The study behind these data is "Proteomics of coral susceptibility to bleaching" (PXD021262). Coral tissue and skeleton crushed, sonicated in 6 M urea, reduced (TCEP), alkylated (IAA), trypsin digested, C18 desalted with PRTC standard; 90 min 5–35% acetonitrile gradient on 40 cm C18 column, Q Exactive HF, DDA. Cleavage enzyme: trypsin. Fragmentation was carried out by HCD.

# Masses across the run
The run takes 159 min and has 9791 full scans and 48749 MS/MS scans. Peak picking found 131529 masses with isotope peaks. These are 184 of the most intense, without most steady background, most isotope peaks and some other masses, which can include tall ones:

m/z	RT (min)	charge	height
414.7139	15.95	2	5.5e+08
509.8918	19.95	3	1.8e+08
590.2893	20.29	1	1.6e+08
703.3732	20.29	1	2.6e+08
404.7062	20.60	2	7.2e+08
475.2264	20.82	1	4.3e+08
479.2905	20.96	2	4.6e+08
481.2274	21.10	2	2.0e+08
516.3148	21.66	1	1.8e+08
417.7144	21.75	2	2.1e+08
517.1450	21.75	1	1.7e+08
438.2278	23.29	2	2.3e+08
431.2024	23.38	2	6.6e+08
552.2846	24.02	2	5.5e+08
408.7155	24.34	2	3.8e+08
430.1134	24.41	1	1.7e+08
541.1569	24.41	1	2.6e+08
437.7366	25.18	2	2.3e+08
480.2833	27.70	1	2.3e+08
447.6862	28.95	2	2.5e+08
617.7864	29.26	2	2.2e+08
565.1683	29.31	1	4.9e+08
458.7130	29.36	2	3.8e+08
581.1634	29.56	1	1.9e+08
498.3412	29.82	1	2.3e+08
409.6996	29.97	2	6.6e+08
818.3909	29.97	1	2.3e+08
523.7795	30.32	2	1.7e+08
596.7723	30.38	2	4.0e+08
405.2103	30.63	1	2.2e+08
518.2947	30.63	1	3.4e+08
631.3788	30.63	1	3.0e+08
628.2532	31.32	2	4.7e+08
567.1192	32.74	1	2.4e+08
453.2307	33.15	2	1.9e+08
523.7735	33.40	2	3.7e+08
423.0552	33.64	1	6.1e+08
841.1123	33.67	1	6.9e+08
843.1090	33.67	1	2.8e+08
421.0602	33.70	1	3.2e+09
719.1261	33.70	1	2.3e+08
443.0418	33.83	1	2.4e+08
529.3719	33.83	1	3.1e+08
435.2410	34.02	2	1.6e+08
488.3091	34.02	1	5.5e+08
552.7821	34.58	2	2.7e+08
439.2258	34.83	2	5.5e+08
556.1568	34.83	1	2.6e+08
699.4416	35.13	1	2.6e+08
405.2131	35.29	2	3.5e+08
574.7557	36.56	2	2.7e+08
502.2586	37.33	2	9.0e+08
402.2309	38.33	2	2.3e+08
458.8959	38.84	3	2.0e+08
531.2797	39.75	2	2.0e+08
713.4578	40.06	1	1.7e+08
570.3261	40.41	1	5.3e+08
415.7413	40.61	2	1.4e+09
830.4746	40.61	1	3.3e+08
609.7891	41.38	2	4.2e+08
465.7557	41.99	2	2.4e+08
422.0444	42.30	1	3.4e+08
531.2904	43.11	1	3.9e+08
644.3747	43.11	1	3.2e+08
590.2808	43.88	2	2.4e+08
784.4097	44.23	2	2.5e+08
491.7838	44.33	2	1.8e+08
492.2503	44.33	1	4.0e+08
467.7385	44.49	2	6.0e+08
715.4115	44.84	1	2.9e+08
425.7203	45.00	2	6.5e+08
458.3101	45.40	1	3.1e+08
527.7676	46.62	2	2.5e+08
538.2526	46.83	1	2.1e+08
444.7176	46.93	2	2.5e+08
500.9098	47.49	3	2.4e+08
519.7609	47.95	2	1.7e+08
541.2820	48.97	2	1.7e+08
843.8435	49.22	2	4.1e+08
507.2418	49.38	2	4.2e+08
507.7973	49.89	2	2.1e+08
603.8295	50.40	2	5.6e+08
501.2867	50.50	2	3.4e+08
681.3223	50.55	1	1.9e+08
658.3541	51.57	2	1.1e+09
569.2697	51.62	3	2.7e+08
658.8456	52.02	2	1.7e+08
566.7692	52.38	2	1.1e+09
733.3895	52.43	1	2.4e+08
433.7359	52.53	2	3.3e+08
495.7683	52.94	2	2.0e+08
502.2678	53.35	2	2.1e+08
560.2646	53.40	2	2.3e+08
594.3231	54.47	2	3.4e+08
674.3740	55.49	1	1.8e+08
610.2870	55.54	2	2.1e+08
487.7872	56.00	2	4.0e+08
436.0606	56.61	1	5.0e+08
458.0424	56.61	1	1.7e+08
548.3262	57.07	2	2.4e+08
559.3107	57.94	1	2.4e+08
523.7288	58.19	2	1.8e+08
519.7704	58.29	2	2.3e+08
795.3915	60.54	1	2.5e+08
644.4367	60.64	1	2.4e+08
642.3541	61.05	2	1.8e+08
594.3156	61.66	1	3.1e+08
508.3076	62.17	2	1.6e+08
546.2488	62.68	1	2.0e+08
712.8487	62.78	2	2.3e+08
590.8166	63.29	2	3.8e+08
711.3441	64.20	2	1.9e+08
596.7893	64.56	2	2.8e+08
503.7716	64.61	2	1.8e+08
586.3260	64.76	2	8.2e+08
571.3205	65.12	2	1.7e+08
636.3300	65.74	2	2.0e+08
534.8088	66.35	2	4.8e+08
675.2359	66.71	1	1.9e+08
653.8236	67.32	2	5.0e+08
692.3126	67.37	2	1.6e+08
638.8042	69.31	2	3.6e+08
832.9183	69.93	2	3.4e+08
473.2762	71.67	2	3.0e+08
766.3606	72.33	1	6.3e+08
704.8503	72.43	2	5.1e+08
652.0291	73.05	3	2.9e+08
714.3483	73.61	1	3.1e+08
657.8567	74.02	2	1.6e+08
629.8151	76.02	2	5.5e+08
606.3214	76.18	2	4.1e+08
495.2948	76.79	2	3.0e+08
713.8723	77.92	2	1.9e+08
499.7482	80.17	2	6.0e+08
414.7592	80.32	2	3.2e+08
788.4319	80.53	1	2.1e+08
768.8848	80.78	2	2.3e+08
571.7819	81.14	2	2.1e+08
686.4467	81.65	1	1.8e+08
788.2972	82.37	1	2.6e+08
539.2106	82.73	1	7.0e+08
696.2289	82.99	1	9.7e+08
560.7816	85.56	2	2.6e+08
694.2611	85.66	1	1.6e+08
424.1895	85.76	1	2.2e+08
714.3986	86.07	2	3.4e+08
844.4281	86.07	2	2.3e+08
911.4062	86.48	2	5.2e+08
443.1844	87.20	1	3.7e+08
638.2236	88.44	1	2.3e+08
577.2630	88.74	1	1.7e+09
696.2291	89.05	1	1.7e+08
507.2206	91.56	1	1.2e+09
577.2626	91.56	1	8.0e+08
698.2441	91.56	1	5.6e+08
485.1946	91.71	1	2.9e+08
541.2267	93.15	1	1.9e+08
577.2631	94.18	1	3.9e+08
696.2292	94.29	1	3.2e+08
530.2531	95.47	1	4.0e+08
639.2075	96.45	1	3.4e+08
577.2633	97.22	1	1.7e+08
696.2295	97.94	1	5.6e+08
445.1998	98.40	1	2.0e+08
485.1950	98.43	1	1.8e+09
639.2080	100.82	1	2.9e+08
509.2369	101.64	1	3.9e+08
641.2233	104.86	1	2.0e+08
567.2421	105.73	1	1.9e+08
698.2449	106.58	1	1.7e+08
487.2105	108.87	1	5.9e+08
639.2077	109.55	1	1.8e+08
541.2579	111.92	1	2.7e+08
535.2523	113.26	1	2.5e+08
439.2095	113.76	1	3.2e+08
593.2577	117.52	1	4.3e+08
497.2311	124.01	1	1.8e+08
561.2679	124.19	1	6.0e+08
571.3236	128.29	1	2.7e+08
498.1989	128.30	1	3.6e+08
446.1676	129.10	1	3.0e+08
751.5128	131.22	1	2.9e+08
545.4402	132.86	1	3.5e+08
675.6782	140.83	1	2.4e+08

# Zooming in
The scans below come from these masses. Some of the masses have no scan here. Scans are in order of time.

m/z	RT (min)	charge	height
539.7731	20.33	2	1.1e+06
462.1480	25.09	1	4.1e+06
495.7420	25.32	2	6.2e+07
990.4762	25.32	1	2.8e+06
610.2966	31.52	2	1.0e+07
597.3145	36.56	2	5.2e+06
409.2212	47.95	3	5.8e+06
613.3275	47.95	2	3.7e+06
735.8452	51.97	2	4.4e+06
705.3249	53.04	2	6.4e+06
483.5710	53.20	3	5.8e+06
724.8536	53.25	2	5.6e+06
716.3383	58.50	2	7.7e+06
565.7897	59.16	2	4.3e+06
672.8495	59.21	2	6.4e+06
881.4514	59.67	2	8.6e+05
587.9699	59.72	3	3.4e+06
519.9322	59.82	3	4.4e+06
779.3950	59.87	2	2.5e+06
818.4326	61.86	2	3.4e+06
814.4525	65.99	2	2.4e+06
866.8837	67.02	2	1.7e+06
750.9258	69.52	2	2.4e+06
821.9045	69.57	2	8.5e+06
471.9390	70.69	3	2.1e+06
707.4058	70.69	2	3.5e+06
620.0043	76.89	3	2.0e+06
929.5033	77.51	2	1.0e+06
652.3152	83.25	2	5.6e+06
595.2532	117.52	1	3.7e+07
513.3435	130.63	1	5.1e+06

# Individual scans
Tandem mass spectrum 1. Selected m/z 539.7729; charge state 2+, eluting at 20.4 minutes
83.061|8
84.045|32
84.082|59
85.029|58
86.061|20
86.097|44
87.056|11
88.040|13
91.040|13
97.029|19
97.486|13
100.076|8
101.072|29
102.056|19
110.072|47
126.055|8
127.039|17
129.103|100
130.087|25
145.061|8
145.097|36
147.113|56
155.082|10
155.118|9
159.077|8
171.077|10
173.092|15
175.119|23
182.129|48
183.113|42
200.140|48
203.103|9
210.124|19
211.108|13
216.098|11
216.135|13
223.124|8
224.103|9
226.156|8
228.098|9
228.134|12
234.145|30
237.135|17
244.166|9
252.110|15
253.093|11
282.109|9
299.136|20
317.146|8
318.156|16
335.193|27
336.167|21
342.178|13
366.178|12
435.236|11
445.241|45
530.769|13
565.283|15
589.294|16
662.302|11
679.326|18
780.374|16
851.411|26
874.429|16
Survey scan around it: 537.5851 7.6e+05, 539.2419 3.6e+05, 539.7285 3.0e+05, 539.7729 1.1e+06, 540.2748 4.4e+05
Matched peaks:
129.10	y1-H2O
84.08	immonium K-NH3
147.11	y1
200.14	a2
84.05	immonium E-H2O
234.15	y2
101.07	a1
335.19	y3
851.41	y8
130.09	y1-NH3
299.14	int. TNT-H2O
102.06	immonium E
210.12	b2-H2O
679.33	y6
780.37	y7
565.28	y5
216.14	y2-H2O
530.77	prec-H2O++
211.11	b2-NH3
228.13	b2
87.06	immonium N
662.30	y6-NH3
317.15	int. TNT
Likeliest peptide: QVATNTETSK, 99%

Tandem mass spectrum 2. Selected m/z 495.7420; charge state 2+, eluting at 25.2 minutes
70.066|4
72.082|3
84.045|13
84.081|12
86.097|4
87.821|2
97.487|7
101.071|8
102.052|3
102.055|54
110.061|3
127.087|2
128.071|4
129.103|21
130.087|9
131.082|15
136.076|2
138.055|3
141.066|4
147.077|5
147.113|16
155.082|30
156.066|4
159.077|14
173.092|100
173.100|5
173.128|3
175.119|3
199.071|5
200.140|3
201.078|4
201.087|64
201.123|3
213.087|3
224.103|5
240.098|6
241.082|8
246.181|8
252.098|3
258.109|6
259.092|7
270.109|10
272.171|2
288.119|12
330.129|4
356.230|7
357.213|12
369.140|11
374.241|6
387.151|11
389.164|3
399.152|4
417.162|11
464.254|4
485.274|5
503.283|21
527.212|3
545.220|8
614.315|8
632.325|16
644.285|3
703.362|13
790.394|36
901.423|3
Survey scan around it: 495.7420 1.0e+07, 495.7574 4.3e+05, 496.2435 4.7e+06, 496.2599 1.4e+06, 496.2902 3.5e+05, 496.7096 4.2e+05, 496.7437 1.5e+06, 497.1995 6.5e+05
Matched peaks:
173.09	a2
201.09	b2
102.06	immonium E
790.39	y7
129.10	y1-H2O
503.28	y4
147.11	y1
632.33	y5
131.08	int. SA-CO
159.08	int. SA
84.05	immonium E-H2O
703.36	y6
288.12	b3
84.08	immonium K-NH3
357.21	y3-NH3
417.16	int. ESAE
369.14	int. EEQ-H2O
387.15	int. EEQ
270.11	b3-H2O
130.09	y1-NH3
101.07	immonium Q
241.08	int. EE-H2O
614.32	y5-H2O
246.18	y2
259.09	int. EE
356.23	y3-H2O
240.10	int. EQ-H2O
258.11	int. EQ
374.24	y3
485.27	y4-H2O
330.13	int. AEE
141.07	int. SA-H2O
901.42	y8-H2O
72.08	immonium V
Likeliest peptide: AESAEEQVK, 99%

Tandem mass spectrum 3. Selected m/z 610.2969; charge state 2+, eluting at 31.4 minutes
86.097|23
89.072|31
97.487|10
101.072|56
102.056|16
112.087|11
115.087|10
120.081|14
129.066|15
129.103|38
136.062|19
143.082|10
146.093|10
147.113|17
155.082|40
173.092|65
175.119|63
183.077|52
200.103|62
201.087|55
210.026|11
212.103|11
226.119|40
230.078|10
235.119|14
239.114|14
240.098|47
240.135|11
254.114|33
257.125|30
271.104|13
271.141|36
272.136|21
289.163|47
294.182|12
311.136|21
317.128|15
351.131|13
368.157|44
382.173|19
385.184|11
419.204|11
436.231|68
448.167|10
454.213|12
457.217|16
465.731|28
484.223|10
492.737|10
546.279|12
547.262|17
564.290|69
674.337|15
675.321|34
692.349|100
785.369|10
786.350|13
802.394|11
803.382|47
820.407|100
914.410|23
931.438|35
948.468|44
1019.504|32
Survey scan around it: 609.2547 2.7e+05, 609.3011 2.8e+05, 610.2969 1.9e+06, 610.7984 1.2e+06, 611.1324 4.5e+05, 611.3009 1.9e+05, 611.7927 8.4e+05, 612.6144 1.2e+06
Matched peaks:
692.35	y5
820.41	y6
564.29	y4
436.23	y3
173.09	a2
175.12	y1
200.10	int. AQ
101.07	immonium Q
201.09	b2
183.08	b2-H2O
289.16	y2
803.38	y6-NH3
948.47	y7
271.14	int. AAQ
675.32	y5-NH3
254.11	b3-H2O
1019.50	y8
257.13	int. QQ
914.41	b8-NH3
272.14	y2-NH3
382.17	b4-H2O
547.26	y4-NH3
102.06	a1
120.08	immonium F
546.28	y4-H2O
385.18	int. QQQ
419.20	y3-NH3
112.09	immonium R-NH3
143.08	int. AA
115.09	int. AA-CO
Likeliest peptide: EAAQQQQFNR, 99%

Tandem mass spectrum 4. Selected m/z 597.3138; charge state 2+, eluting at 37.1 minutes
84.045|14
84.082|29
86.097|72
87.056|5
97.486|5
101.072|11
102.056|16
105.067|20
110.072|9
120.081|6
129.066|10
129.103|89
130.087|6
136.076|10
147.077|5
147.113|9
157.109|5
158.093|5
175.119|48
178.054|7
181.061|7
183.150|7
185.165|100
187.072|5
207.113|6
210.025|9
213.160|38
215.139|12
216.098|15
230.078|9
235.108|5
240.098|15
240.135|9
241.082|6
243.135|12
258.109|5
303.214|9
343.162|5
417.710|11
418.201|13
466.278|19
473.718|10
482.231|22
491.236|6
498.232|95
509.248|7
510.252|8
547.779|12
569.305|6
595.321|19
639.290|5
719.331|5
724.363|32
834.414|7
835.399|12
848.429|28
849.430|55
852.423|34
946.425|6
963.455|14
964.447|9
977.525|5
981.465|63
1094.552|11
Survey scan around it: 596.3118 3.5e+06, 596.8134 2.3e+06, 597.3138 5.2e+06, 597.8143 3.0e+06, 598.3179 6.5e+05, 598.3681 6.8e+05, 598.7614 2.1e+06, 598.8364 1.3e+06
Matched peaks:
185.17	a2
86.10	immonium L/I
981.47	y7
175.12	y1
213.16	b2
852.42	y6
724.36	y5
84.08	immonium K-NH3
482.23	y7-H2O++
595.32	y4
466.28	y3
102.06	immonium E
240.10	int. EQ-H2O
963.46	y7-H2O
84.05	immonium E-H2O
418.20	y6-NH3++
215.14	int. LE-CO
243.14	int. LE
835.40	y6-NH3
547.78	y8++
101.07	immonium Q
417.71	y6-H2O++
1094.55	y8
136.08	immonium Y
303.21	y2
964.45	y7-NH3
510.25	b8++
834.41	y6-H2O
491.24	y7++
258.11	int. EQ
158.09	y1-NH3
157.11	y1-H2O
Likeliest peptide: VLEQEEYKR, 99%

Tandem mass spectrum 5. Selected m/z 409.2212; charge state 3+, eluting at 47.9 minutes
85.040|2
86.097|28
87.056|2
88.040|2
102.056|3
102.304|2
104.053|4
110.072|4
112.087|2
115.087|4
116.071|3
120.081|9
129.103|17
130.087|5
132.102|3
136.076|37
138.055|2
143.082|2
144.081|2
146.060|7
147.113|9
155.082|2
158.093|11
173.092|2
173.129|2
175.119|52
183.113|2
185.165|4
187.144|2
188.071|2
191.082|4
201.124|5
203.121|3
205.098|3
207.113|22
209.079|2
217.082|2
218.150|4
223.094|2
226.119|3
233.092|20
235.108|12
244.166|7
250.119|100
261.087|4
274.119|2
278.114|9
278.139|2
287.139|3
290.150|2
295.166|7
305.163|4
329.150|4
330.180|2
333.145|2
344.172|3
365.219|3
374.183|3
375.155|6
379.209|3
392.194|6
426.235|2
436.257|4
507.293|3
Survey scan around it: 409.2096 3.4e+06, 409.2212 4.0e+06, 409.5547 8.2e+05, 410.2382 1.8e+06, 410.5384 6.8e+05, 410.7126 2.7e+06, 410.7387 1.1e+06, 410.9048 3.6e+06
Matched peaks:
86.10	immonium L/I
129.10	y1-H2O
120.08	immonium F
147.11	y1
130.09	y1-NH3
201.12	y2-NH3
218.15	y2
436.26	y4
507.29	y5
365.22	y3
226.12	b2-H2O
183.11	y3++
426.24	b4-H2O
88.04	immonium D
Likeliest peptide: KDLSSSTAAFAK, 90%

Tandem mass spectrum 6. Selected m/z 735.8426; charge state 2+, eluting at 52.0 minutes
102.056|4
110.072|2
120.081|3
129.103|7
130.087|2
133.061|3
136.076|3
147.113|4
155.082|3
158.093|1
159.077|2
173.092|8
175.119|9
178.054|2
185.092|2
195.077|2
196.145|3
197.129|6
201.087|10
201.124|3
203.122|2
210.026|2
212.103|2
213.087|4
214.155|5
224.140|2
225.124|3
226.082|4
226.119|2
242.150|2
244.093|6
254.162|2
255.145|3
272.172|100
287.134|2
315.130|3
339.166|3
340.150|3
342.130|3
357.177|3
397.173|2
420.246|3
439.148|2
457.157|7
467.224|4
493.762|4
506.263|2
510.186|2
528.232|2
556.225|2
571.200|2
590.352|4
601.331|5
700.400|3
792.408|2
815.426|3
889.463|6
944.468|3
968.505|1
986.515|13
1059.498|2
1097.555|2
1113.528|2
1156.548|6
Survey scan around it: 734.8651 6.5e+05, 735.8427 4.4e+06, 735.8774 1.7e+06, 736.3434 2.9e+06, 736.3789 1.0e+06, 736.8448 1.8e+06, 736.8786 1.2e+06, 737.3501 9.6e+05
Matched peaks:
272.17	y2
201.09	b2
175.12	y1
173.09	a2
457.16	int. PDED
244.09	int. EN
1156.55	y10
601.33	y5
102.06	immonium E
213.09	int. PD
226.08	int. EN-H2O
255.15	y2-NH3
700.40	y6
944.47	y8
315.13	b3
815.43	y7
342.13	int. PDE
201.12	int. VT
287.13	a3
254.16	y2-H2O
212.10	int. NP
1059.50	y9
185.09	int. PD-CO
510.19	b5-NH3
556.23	int. PDEDV
158.09	y1-NH3
Likeliest peptide: AENPDEDVTIDPR, 99%

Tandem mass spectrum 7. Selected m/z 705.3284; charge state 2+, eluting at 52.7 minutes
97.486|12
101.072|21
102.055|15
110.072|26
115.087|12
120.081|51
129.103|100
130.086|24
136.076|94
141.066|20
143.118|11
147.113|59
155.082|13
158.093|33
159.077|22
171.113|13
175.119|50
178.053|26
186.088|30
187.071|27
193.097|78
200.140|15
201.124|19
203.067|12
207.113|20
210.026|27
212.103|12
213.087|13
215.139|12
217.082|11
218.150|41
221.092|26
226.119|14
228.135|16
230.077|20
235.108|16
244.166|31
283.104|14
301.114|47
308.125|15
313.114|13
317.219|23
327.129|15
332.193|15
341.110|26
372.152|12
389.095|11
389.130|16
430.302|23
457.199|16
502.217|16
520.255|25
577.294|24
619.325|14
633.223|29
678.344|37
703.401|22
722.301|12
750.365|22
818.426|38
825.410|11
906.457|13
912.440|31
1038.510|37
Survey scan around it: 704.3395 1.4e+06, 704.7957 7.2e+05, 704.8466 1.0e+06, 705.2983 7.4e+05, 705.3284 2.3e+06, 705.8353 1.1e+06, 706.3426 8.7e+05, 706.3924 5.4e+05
Matched peaks:
129.10	y1-H2O
136.08	immonium Y
147.11	y1
301.11	b3
218.15	y2
818.43	y8
1038.51	y10
187.07	b2
130.09	y1-NH3
317.22	y3
430.30	y4
703.40	y7
159.08	a2
201.12	y2-NH3
389.13	int. DSAD
200.14	y2-H2O
283.10	b3-H2O
372.15	b4
Likeliest peptide: ADNAGYDSADLVAK, 90%

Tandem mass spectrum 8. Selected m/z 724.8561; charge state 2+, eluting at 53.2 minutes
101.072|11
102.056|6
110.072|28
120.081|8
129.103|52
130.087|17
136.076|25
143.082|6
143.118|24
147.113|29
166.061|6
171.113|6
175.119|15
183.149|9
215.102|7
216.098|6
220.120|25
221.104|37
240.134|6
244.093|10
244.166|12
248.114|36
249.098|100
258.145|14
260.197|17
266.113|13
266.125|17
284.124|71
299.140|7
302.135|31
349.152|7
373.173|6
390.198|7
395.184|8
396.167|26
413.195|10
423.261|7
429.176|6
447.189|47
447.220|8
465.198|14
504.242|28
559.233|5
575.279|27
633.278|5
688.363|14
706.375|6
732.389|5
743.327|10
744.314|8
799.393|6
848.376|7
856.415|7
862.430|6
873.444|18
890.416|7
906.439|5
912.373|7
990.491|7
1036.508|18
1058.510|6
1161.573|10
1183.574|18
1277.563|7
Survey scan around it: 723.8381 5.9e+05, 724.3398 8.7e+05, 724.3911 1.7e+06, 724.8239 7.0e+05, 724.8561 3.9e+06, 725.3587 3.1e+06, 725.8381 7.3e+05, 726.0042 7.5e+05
Matched peaks:
249.10	b2-NH3
129.10	y1-H2O
248.11	b2-H2O
147.11	y1
504.24	y5
110.07	immonium H
575.28	y6
396.17	b3-NH3
136.08	immonium Y
873.44	y9
1036.51	y10
1183.57	y11
266.13	b2
130.09	y1-NH3
258.15	y2-H2O
688.36	y7
101.07	a1
244.09	int. NE
413.20	b3
743.33	b6-H2O
395.18	b3-H2O
120.08	immonium F
744.31	b6-NH3
447.22	y4
856.42	b7-H2O
349.15	int. YGQ
390.20	y3
373.17	y3-NH3
799.39	y8-NH3
102.06	immonium E
216.10	int. NE-CO
633.28	b5
559.23	b4-NH3
Likeliest peptide: QHFYGQLAGGNEK, 90%

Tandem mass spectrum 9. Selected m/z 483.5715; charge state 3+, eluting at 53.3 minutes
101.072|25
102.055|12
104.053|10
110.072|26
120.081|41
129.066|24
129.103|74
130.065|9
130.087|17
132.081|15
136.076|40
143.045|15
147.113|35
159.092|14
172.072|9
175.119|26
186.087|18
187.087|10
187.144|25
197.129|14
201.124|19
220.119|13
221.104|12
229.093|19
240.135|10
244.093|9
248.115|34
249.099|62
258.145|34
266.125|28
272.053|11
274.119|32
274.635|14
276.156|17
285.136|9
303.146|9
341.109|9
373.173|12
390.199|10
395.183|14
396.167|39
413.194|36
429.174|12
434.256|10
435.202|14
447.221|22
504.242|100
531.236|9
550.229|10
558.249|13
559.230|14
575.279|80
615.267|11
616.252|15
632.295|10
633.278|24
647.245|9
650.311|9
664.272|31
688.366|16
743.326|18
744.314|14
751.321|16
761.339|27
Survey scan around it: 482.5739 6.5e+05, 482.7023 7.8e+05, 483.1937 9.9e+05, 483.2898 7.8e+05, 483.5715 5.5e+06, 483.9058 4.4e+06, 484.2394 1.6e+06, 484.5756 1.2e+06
The same neutral mass as scan 8, at another charge and at about the same time. Shared peaks include scan 8's b3, b5, y1, y3, y4, y5, y6 and y7.
Matched peaks:
504.24	y5
575.28	y6
129.10	y1-H2O
249.10	b2-NH3
120.08	immonium F
136.08	immonium Y
396.17	b3-NH3
413.19	b3
147.11	y1
248.12	b2-H2O
258.15	y2-H2O
266.13	b2
761.34	b6
110.07	immonium H
101.07	a1
633.28	b5
129.07	int. AG
447.22	y4
229.09	int. GGN
186.09	int. GQ
743.33	b6-H2O
130.09	y1-NH3
276.16	y2
688.37	y7
616.25	b5-NH3
559.23	b4-NH3
395.18	b3-H2O
744.31	b6-NH3
558.25	b4-H2O
102.06	immonium E
373.17	y3-NH3
615.27	b5-H2O
390.20	y3
244.09	int. NE
285.14	int. HF
172.07	int. GN
Likeliest peptide: QHFYGQLAGGNEK, 99%

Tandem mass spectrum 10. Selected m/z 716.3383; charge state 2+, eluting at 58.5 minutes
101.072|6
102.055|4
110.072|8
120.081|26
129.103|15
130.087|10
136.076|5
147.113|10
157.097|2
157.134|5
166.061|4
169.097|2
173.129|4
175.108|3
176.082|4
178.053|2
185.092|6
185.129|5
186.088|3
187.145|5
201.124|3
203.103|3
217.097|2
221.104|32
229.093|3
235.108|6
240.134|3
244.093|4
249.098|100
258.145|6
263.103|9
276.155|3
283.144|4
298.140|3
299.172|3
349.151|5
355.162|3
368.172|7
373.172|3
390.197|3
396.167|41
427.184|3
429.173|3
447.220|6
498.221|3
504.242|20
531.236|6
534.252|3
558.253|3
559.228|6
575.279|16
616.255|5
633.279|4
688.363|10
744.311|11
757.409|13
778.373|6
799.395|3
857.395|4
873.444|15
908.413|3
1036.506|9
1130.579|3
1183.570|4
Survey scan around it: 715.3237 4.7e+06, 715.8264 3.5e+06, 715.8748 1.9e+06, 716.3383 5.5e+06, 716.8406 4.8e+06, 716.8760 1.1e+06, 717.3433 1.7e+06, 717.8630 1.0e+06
Relative to scan 9, this peptide measures about 17.03 Da lighter. The peaks in common include that scan's y1, y2, y3, y4, y5, y6 and y7. Shifted by that mass: scan 9's b2 to 249.10, b3 to 396.17, b5 to 616.26, b6 to 744.31.
Matched peaks:
249.10	b2
396.17	b3
221.10	a2
120.08	immonium F
504.24	y5
575.28	y6
129.10	y1-H2O
873.44	y9
744.31	b6
147.11	y1
688.36	y7
130.09	y1-NH3
1036.51	y10
110.07	immonium H
368.17	a3
258.15	y2-H2O
531.24	a4
101.07	immonium Q
559.23	b4
447.22	y4
136.08	immonium Y
616.26	b5
185.13	int. LA
157.13	int. LA-CO
349.15	int. YGQ
857.40	b7
102.06	immonium E
1183.57	y11
244.09	int. NE
276.16	y2
373.17	y3-NH3
390.20	y3
799.40	y8-NH3
558.25	y6-NH3
186.09	int. GQ
299.17	int. GQL
229.09	int. GGN
Likeliest peptide: (-17.03)-QHFYGQLAGGNEK, 99%

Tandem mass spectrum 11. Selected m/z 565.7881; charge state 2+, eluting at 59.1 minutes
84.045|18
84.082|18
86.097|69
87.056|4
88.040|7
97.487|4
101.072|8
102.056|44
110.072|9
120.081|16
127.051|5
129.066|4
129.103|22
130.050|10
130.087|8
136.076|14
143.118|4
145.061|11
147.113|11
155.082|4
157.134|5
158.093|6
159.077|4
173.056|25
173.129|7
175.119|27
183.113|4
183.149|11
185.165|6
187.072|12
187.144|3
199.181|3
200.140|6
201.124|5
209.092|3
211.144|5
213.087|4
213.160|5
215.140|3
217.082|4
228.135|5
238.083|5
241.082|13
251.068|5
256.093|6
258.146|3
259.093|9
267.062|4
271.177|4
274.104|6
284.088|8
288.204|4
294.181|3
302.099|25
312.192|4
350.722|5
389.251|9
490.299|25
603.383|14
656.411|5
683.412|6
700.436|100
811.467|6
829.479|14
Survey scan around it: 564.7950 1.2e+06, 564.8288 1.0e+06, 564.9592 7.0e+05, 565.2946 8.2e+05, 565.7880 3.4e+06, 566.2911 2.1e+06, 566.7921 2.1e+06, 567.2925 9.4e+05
Matched peaks:
700.44	y6
86.10	immonium L/I
102.06	immonium E
175.12	y1
173.06	b2
490.30	y4
302.10	b3
84.05	immonium E-H2O
829.48	y7
603.38	y5
241.08	int. EE-H2O
187.07	int. GE
183.15	int. PL-CO
145.06	a2
389.25	y3
259.09	int. EE
284.09	b3-H2O
88.04	a1
683.41	y6-NH3
274.10	a3
811.47	y7-H2O
158.09	y1-NH3
350.72	y6++
211.14	int. PL
271.18	y2-NH3
312.19	int. PLT
288.20	y2
159.08	int. GE-CO
215.14	int. LT
187.14	int. LT-CO
294.18	int. PLT-H2O
Likeliest peptide: DGEEPLTTLR, 99%

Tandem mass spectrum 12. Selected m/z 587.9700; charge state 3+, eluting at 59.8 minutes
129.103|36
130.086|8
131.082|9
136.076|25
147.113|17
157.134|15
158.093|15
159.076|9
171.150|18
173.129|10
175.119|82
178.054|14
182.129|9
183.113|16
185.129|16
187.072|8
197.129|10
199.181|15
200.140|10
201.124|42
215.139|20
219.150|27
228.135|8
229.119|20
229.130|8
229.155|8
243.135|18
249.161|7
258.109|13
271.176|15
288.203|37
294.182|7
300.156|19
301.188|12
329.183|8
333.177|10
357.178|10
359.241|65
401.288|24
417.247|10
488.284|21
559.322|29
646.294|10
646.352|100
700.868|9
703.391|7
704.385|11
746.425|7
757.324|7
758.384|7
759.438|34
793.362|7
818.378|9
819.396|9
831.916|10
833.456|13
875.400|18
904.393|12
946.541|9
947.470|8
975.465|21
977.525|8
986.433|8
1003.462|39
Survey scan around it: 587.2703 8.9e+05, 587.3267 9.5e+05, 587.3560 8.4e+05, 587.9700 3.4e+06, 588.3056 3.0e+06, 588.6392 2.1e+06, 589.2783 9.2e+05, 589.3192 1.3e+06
Matched peaks:
646.35	y6
175.12	y1
201.12	int. IS
1003.46	b9
288.20	y2
759.44	y7
559.32	y5
219.15	a2
488.28	y4
975.47	a9
215.14	int. EL-CO
243.14	int. EL
875.40	b8
183.11	int. IS-H2O
271.18	y2-NH3
158.09	y1-NH3
831.92	y15++
173.13	int. IS-CO
417.25	y3
131.08	int. SA-CO
159.08	int. SA
818.38	b7
700.87	y13++
986.43	b9-NH3
187.07	int. EG
329.18	int. QIS
758.38	y14++
Likeliest peptide: VFDREGNGQISAAELR, 99%

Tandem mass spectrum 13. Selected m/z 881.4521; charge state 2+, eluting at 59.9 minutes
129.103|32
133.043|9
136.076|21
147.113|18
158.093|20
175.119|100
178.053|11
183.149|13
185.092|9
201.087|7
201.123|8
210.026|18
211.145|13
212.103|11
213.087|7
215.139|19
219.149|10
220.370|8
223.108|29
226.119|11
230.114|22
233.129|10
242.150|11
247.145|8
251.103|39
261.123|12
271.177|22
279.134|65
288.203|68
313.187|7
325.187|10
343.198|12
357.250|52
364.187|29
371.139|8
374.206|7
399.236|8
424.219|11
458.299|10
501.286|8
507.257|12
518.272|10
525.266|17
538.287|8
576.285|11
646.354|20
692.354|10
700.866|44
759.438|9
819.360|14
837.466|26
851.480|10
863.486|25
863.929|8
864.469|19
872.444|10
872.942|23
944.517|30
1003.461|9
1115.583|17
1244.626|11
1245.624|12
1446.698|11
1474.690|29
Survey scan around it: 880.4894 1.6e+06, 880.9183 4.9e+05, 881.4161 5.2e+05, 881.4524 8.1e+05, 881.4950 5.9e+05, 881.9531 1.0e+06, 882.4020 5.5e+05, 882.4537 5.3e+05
Same neutral mass as scan 12, in a different charge state and at about the same time. Recurring here: scan 12's b9, y1, y2, y6, y7 and y13++.
Matched peaks:
175.12	y1
288.20	y2
700.87	y13++
944.52	y9
1474.69	b14
872.94	prec-NH3++
271.18	y2-NH3
230.11	int. SAA
646.35	y6
158.09	y1-NH3
1115.58	y11
343.20	int. ISAA
1245.62	y12 isotope
1446.70	a14
1244.63	y12
212.10	int. SAA-H2O
692.35	y13-NH3++
872.44	prec-H2O++
518.27	b4
219.15	a2
1003.46	b9
759.44	y7
399.24	y3-H2O
247.15	b2
Likeliest peptide: VFDREGNGQISAAELR, 99%

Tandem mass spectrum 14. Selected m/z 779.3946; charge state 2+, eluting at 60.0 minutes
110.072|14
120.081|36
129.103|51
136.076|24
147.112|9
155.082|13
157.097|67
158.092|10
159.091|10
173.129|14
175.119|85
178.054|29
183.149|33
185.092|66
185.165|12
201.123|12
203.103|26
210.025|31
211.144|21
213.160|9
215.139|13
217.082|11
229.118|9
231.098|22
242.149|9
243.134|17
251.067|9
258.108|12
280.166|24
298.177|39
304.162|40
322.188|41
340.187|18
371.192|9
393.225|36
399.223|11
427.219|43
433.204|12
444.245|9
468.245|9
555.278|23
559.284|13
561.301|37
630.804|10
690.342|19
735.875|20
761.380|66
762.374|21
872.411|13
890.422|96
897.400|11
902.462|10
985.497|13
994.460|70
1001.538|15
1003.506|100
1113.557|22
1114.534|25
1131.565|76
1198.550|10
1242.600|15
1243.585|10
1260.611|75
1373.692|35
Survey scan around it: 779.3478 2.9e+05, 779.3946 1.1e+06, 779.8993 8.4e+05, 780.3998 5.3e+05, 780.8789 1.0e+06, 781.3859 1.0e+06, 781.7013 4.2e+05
Matched peaks:
1003.51	y8
890.42	y7
175.12	y1
1131.57	y9
1260.61	y10
157.10	a2
761.38	y6
185.09	b2
427.22	b4
304.16	y2
298.18	b3
561.30	y4
1373.69	y11
183.15	int. PL-CO
1114.53	y9-NH3
280.17	b3-H2O
555.28	b5
1113.56	y9-H2O
211.14	int. PL
735.88	y12++
690.34	y5
340.19	int. PLE
243.13	int. LE
1242.60	y10-H2O
872.41	y7-H2O
215.14	int. LE-CO
985.50	y8-H2O
258.11	int. EQ
433.20	y3
399.22	a4
630.80	y10++
158.09	y1-NH3
1243.59	y10-NH3
242.15	int. QL
468.25	int. PLEQ
371.19	int. LEQ
Likeliest peptide: SPLEQLEAEKEER, 99%

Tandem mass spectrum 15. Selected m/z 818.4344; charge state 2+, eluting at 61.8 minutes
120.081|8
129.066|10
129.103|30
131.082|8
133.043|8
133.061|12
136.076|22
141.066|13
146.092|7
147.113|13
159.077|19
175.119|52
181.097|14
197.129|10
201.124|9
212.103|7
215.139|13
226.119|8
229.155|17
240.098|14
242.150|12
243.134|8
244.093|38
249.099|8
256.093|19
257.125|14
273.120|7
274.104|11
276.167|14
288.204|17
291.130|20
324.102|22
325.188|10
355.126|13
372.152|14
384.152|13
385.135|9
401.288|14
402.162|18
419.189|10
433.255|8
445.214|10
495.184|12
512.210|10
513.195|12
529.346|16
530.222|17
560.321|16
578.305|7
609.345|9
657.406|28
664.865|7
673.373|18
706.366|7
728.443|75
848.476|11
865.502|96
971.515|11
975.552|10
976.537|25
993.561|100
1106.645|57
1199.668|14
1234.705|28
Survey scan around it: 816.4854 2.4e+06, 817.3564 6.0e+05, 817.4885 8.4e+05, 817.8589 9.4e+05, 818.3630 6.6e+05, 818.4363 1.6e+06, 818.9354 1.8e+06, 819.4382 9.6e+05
Matched peaks:
993.56	y8
865.50	y7
728.44	y6
1106.65	y9
175.12	y1
244.09	int. DQ
657.41	y5
1234.71	y10
976.54	y8-NH3
256.09	b3-H2O
159.08	b2
402.16	b4
673.37	y11-NH3++
530.22	b5
288.20	y2
529.35	y4
401.29	y3
257.13	int. QQ
372.15	int. DQQ
141.07	b2-H2O
384.15	b4-H2O
242.15	int. QI
513.20	b5-NH3
274.10	b3
848.48	y7-NH3
512.21	b5-H2O
609.35	y10-NH3++
385.14	b4-NH3
433.26	y7++
131.08	a2
Likeliest peptide: GTDQQIQHAQQLIR, 99%

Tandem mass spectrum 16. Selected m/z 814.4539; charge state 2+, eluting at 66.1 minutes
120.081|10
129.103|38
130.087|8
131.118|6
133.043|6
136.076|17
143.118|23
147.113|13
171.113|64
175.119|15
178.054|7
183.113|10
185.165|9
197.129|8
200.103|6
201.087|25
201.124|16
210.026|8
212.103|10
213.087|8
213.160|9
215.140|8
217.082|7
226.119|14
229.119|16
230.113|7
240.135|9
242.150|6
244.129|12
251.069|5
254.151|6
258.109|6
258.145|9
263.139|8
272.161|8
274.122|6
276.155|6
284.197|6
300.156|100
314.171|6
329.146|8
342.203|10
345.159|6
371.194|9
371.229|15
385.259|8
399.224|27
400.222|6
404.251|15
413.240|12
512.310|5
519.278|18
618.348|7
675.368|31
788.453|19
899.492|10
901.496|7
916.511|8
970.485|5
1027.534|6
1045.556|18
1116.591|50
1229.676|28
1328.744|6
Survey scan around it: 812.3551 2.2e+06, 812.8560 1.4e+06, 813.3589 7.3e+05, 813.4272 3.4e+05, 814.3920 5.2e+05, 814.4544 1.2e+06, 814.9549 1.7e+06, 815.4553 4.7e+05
Matched peaks:
300.16	b3
171.11	b2
1116.59	y10
129.10	y1-H2O
675.37	y6
1229.68	y11
399.22	b4
201.09	int. AE
143.12	a2
788.45	y7
519.28	y4
1045.56	y9
229.12	int. EV
201.12	int. EV-CO
371.23	a4
147.11	y1
244.13	y2-H2O
413.24	int. AEVI
342.20	int. EVI
899.49	y8-NH3
185.17	int. VI-CO
258.15	int. EK
240.14	int. EK-H2O
213.16	int. VI
371.19	int. EQL
130.09	y1-NH3
329.15	int. AEQ
272.16	a3
916.51	y8
230.11	int. EQ-CO
618.35	y5
258.11	int. EQ
242.15	int. QL
284.20	int. VIA
1027.53	y9-H2O
314.17	int. IAE
1328.74	y12
512.31	b5
Likeliest peptide: VAEVIAEQLGVEKDK, 99%

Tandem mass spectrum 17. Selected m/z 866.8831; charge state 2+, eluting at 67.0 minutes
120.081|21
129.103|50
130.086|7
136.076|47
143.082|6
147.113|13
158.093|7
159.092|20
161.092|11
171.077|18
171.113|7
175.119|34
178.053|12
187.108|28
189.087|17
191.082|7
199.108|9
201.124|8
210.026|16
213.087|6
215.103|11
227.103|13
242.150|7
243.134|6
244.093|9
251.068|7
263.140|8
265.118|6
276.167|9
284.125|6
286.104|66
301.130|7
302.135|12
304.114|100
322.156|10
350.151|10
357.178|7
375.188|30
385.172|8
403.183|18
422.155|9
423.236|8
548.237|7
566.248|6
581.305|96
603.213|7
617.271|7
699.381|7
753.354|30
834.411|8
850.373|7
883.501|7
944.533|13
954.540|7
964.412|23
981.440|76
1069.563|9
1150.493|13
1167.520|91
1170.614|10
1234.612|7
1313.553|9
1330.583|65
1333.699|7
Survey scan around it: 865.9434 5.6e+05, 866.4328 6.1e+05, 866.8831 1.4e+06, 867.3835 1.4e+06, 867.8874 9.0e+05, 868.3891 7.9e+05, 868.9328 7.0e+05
Matched peaks:
304.11	b3
581.31	y5
1167.52	y10
981.44	y9
286.10	b3-H2O
1330.58	y11
136.08	immonium Y
175.12	y1
753.35	y7
375.19	a4
187.11	int. DV-CO
964.41	y9-NH3
120.08	immonium F
159.09	immonium W
171.08	b2-H2O
403.18	b4
189.09	b2
1150.49	y10-NH3
302.14	int. SDV
161.09	a2
215.10	int. DV
322.16	int. YW-CO
350.15	int. YW
1313.55	y11-NH3
276.17	y2
385.17	b4-H2O
263.14	int. VY
423.24	y3
548.24	b5-H2O
850.37	y8-NH3
301.13	int. WN
158.09	y1-NH3
284.13	int. SDV-H2O
566.25	b5
Likeliest peptide: TSDVYWNNGDGTFTR, 99%

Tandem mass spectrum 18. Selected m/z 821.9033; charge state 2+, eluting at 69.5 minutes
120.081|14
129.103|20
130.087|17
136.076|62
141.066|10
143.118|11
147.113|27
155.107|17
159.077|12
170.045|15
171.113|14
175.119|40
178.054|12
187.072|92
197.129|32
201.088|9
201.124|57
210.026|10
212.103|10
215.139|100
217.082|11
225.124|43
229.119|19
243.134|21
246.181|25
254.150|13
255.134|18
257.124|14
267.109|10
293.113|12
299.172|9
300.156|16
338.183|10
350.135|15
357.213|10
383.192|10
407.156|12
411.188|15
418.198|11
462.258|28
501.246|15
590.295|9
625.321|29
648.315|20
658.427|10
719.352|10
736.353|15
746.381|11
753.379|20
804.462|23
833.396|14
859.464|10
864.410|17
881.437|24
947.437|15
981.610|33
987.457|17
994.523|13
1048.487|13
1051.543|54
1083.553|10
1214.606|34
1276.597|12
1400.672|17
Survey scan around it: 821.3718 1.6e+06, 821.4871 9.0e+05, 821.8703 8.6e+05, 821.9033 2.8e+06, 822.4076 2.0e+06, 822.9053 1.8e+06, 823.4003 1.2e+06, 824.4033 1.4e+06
Matched peaks:
215.14	a2
187.07	int. GE
136.08	immonium Y
201.12	int. EV-CO
1051.54	y9
225.12	b2-H2O
1214.61	y10
625.32	y5
462.26	y4
147.11	y1
246.18	y2
881.44	y7
243.13	b2
129.10	y1-H2O
753.38	y6
229.12	int. EV
864.41	y7-NH3
130.09	y1-NH3
1400.67	y12
300.16	b3
411.19	b4-H2O
350.14	int. GEY
736.35	y6-NH3
171.11	int. LG
257.12	int. QQ
994.52	y8
293.11	int. EY
407.16	int. GEYG
159.08	int. GE-CO
217.08	int. SE
143.12	int. LG-CO
357.21	y3-H2O
299.17	int. GIQ
Likeliest peptide: ELGEYGIQQYSEVK, 99%

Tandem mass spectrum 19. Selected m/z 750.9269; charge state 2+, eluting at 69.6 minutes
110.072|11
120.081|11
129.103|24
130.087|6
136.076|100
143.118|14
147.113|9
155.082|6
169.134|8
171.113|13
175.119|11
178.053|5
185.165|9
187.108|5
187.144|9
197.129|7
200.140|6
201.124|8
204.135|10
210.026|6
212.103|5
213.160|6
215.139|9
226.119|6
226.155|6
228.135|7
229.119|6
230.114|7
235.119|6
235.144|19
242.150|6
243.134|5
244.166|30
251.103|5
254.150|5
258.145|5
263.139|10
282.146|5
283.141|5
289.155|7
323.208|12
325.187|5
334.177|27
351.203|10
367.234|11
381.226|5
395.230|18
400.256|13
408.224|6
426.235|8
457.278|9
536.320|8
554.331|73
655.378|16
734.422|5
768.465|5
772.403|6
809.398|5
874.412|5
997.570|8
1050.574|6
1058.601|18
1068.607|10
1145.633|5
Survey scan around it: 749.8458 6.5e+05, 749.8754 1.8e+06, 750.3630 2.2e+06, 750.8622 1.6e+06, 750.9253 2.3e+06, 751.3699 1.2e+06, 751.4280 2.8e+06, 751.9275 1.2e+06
Matched peaks:
136.08	immonium Y
554.33	y6
334.18	b3
129.10	y1-H2O
235.14	int. YV-CO
655.38	y7
143.12	a2
171.11	b2
400.26	y4
204.14	y2
351.20	int. PGPV
1068.61	y11
263.14	int. YV
215.14	int. LT
457.28	y5
147.11	y1
187.14	int. LT-CO
169.13	int. PV-CO
997.57	y10
230.11	int. TQ
197.13	int. PV
408.22	int. PGPVG
155.08	int. PG
242.15	int. QL
130.09	y1-NH3
768.47	y8
187.11	y2-NH3
212.10	int. TQ-H2O
254.15	int. GPV
Likeliest peptide: GIYVATQLTPGPVGK, 99%

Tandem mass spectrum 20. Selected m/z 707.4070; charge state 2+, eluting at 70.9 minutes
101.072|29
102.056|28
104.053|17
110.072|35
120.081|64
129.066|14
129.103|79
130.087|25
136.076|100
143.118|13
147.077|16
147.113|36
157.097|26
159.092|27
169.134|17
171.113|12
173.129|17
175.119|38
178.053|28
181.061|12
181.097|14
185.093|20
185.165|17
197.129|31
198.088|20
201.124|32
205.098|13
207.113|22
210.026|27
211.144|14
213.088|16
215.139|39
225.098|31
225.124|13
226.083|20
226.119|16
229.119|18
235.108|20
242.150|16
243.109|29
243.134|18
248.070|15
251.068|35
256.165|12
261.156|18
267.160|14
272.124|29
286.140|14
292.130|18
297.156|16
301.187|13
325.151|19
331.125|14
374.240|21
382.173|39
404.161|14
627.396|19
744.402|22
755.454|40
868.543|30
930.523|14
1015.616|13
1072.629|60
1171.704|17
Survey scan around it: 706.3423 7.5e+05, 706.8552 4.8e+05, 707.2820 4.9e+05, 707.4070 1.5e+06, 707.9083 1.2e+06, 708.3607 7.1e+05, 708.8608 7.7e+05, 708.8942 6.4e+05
Matched peaks:
129.10	y1-H2O
120.08	immonium F
1072.63	y9
755.45	y6
382.17	b4-NH3
147.11	y1
225.10	b2-H2O
868.54	y7
243.11	b2
101.07	a1
130.09	y1-NH3
226.08	b2-NH3
627.40	y5
325.15	b3-NH3
1171.70	y10
1015.62	y8
Likeliest peptide: QNVGFIQLNRPK, 99%

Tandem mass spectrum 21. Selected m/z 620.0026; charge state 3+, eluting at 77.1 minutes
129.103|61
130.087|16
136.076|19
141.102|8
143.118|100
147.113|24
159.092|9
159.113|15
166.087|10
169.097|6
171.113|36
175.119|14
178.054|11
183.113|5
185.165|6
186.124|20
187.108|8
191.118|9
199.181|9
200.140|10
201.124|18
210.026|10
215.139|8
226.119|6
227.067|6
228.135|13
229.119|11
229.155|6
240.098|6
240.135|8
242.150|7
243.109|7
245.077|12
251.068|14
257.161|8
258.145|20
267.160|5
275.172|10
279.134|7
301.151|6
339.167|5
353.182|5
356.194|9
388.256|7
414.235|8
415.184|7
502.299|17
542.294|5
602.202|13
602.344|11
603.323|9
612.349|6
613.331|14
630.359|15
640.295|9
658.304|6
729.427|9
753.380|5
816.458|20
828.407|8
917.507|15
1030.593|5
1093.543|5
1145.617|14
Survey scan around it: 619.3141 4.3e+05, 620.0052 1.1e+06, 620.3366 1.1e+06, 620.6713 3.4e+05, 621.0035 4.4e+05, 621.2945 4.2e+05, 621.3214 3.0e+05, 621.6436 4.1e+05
Matched peaks:
143.12	a2
129.10	y1-H2O
171.11	b2
147.11	y1
816.46	y7
186.12	int. GK
258.15	y2-NH3
201.12	int. VE-CO
502.30	y4
130.09	y1-NH3
630.36	y5
917.51	y8
159.11	int. SV-CO
613.33	y5-NH3
1145.62	y10
228.14	int. VQ
245.08	int. ED
229.12	int. VE
275.17	y2
200.14	int. VQ-CO
729.43	y6
356.19	int. QNL
257.16	y2-H2O
828.41	b8
187.11	int. SV
414.24	int. DLGK
215.14	int. LT
415.18	b4
242.15	int. LQ
388.26	y3
243.11	int. QN
169.10	int. SV-H2O
301.15	int. GKD
227.07	int. ED-H2O
1030.59	y9
Likeliest peptide: AVEDLGKDLTSVQNLQK, 99%

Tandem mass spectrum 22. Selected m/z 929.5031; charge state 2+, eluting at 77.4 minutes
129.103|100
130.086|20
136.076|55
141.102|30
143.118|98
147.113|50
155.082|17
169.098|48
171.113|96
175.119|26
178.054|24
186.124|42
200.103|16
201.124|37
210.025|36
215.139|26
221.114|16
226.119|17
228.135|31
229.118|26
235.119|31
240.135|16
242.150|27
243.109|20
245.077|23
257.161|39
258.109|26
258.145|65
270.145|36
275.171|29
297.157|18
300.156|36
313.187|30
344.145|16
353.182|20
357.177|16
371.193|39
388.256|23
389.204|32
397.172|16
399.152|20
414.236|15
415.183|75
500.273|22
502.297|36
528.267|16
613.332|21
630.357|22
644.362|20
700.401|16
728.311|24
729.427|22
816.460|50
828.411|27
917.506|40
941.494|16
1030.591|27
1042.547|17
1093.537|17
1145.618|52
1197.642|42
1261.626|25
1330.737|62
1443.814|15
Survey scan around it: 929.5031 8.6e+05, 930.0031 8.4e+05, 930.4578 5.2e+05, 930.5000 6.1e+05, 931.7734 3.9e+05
Same neutral mass as scan 21, at another charge and at about the same time. The peaks in common include that scan's y3, y4, y5, y6, y7, y8, y9 and y10.
Matched peaks:
129.10	y1-H2O
143.12	a2
171.11	b2
415.18	b4
258.15	y2-NH3
1330.74	y12
1145.62	y10
816.46	y7
147.11	y1
186.12	int. GK
917.51	y8
257.16	y2-H2O
201.12	int. VE-CO
300.16	b3
502.30	y4
228.14	int. VQ
275.17	y2
828.41	b8
1030.59	y9
242.15	int. LQ
229.12	int. VE
215.14	int. LT
245.08	int. ED
388.26	y3
500.27	a5
630.36	y5
729.43	y6
613.33	y5-NH3
243.11	int. QN
130.09	y1-NH3
1042.55	b10
344.15	int. VED
397.17	b4-H2O
941.49	b9
528.27	b5
1443.81	y13
414.24	int. DLGK
Likeliest peptide: AVEDLGKDLTSVQNLQK, 99%

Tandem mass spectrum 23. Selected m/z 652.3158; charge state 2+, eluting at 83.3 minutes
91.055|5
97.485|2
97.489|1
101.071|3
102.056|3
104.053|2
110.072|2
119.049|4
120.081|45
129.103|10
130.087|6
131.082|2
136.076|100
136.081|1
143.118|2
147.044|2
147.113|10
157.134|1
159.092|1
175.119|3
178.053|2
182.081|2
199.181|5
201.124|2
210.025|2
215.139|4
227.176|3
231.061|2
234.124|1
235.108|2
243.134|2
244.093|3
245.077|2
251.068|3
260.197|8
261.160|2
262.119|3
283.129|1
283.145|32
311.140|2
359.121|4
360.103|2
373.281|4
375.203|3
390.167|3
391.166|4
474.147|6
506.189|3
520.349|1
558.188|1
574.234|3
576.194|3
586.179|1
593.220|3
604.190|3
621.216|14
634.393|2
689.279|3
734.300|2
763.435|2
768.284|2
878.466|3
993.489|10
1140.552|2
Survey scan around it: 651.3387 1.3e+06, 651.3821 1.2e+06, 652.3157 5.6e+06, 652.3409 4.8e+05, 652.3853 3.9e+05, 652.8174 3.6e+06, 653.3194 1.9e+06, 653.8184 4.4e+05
Matched peaks:
136.08	immonium Y
120.08	immonium F
283.15	a2
147.11	y1
129.10	y1-H2O
993.49	y8
260.20	y2
474.15	int. DDEN
130.09	y1-NH3
199.18	int. IL-CO
373.28	y3
359.12	int. DEN
227.18	int. IL
878.47	y7
506.19	int. DENF
262.12	int. NF
244.09	int. EN
375.20	int. NFI
102.06	immonium E
1140.55	y9
634.39	y5
360.10	int. DDE
763.44	y6
245.08	int. DE
311.14	b2
261.16	int. FI
231.06	int. DD
520.35	y4
234.12	int. NF-CO
Likeliest peptide: YFDDENFILK, 99%

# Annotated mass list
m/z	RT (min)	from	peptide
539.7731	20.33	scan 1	QVATNTETSK
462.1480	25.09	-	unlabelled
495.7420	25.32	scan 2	AESAEEQVK
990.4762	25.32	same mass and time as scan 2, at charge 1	AESAEEQVK
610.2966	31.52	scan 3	EAAQQQQFNR
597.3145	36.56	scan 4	VLEQEEYKR
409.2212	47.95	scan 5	KDLSSSTAAFAK
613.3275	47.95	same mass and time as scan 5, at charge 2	KDLSSSTAAFAK
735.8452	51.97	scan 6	AENPDEDVTIDPR
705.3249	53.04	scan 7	ADNAGYDSADLVAK
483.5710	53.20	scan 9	QHFYGQLAGGNEK
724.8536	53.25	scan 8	QHFYGQLAGGNEK
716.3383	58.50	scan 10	(-17.03)-QHFYGQLAGGNEK
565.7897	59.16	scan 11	DGEEPLTTLR
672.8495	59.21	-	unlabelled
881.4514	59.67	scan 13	VFDREGNGQISAAELR
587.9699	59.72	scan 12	VFDREGNGQISAAELR
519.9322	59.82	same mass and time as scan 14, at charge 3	SPLEQLEAEKEER
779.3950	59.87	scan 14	SPLEQLEAEKEER
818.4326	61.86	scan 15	GTDQQIQHAQQLIR
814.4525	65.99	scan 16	VAEVIAEQLGVEKDK
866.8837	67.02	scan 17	TSDVYWNNGDGTFTR
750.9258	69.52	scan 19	GIYVATQLTPGPVGK
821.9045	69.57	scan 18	ELGEYGIQQYSEVK
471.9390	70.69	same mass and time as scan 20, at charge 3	QNVGFIQLNRPK
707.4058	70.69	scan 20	QNVGFIQLNRPK
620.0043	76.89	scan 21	AVEDLGKDLTSVQNLQK
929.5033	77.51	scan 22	AVEDLGKDLTSVQNLQK
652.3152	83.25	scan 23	YFDDENFILK
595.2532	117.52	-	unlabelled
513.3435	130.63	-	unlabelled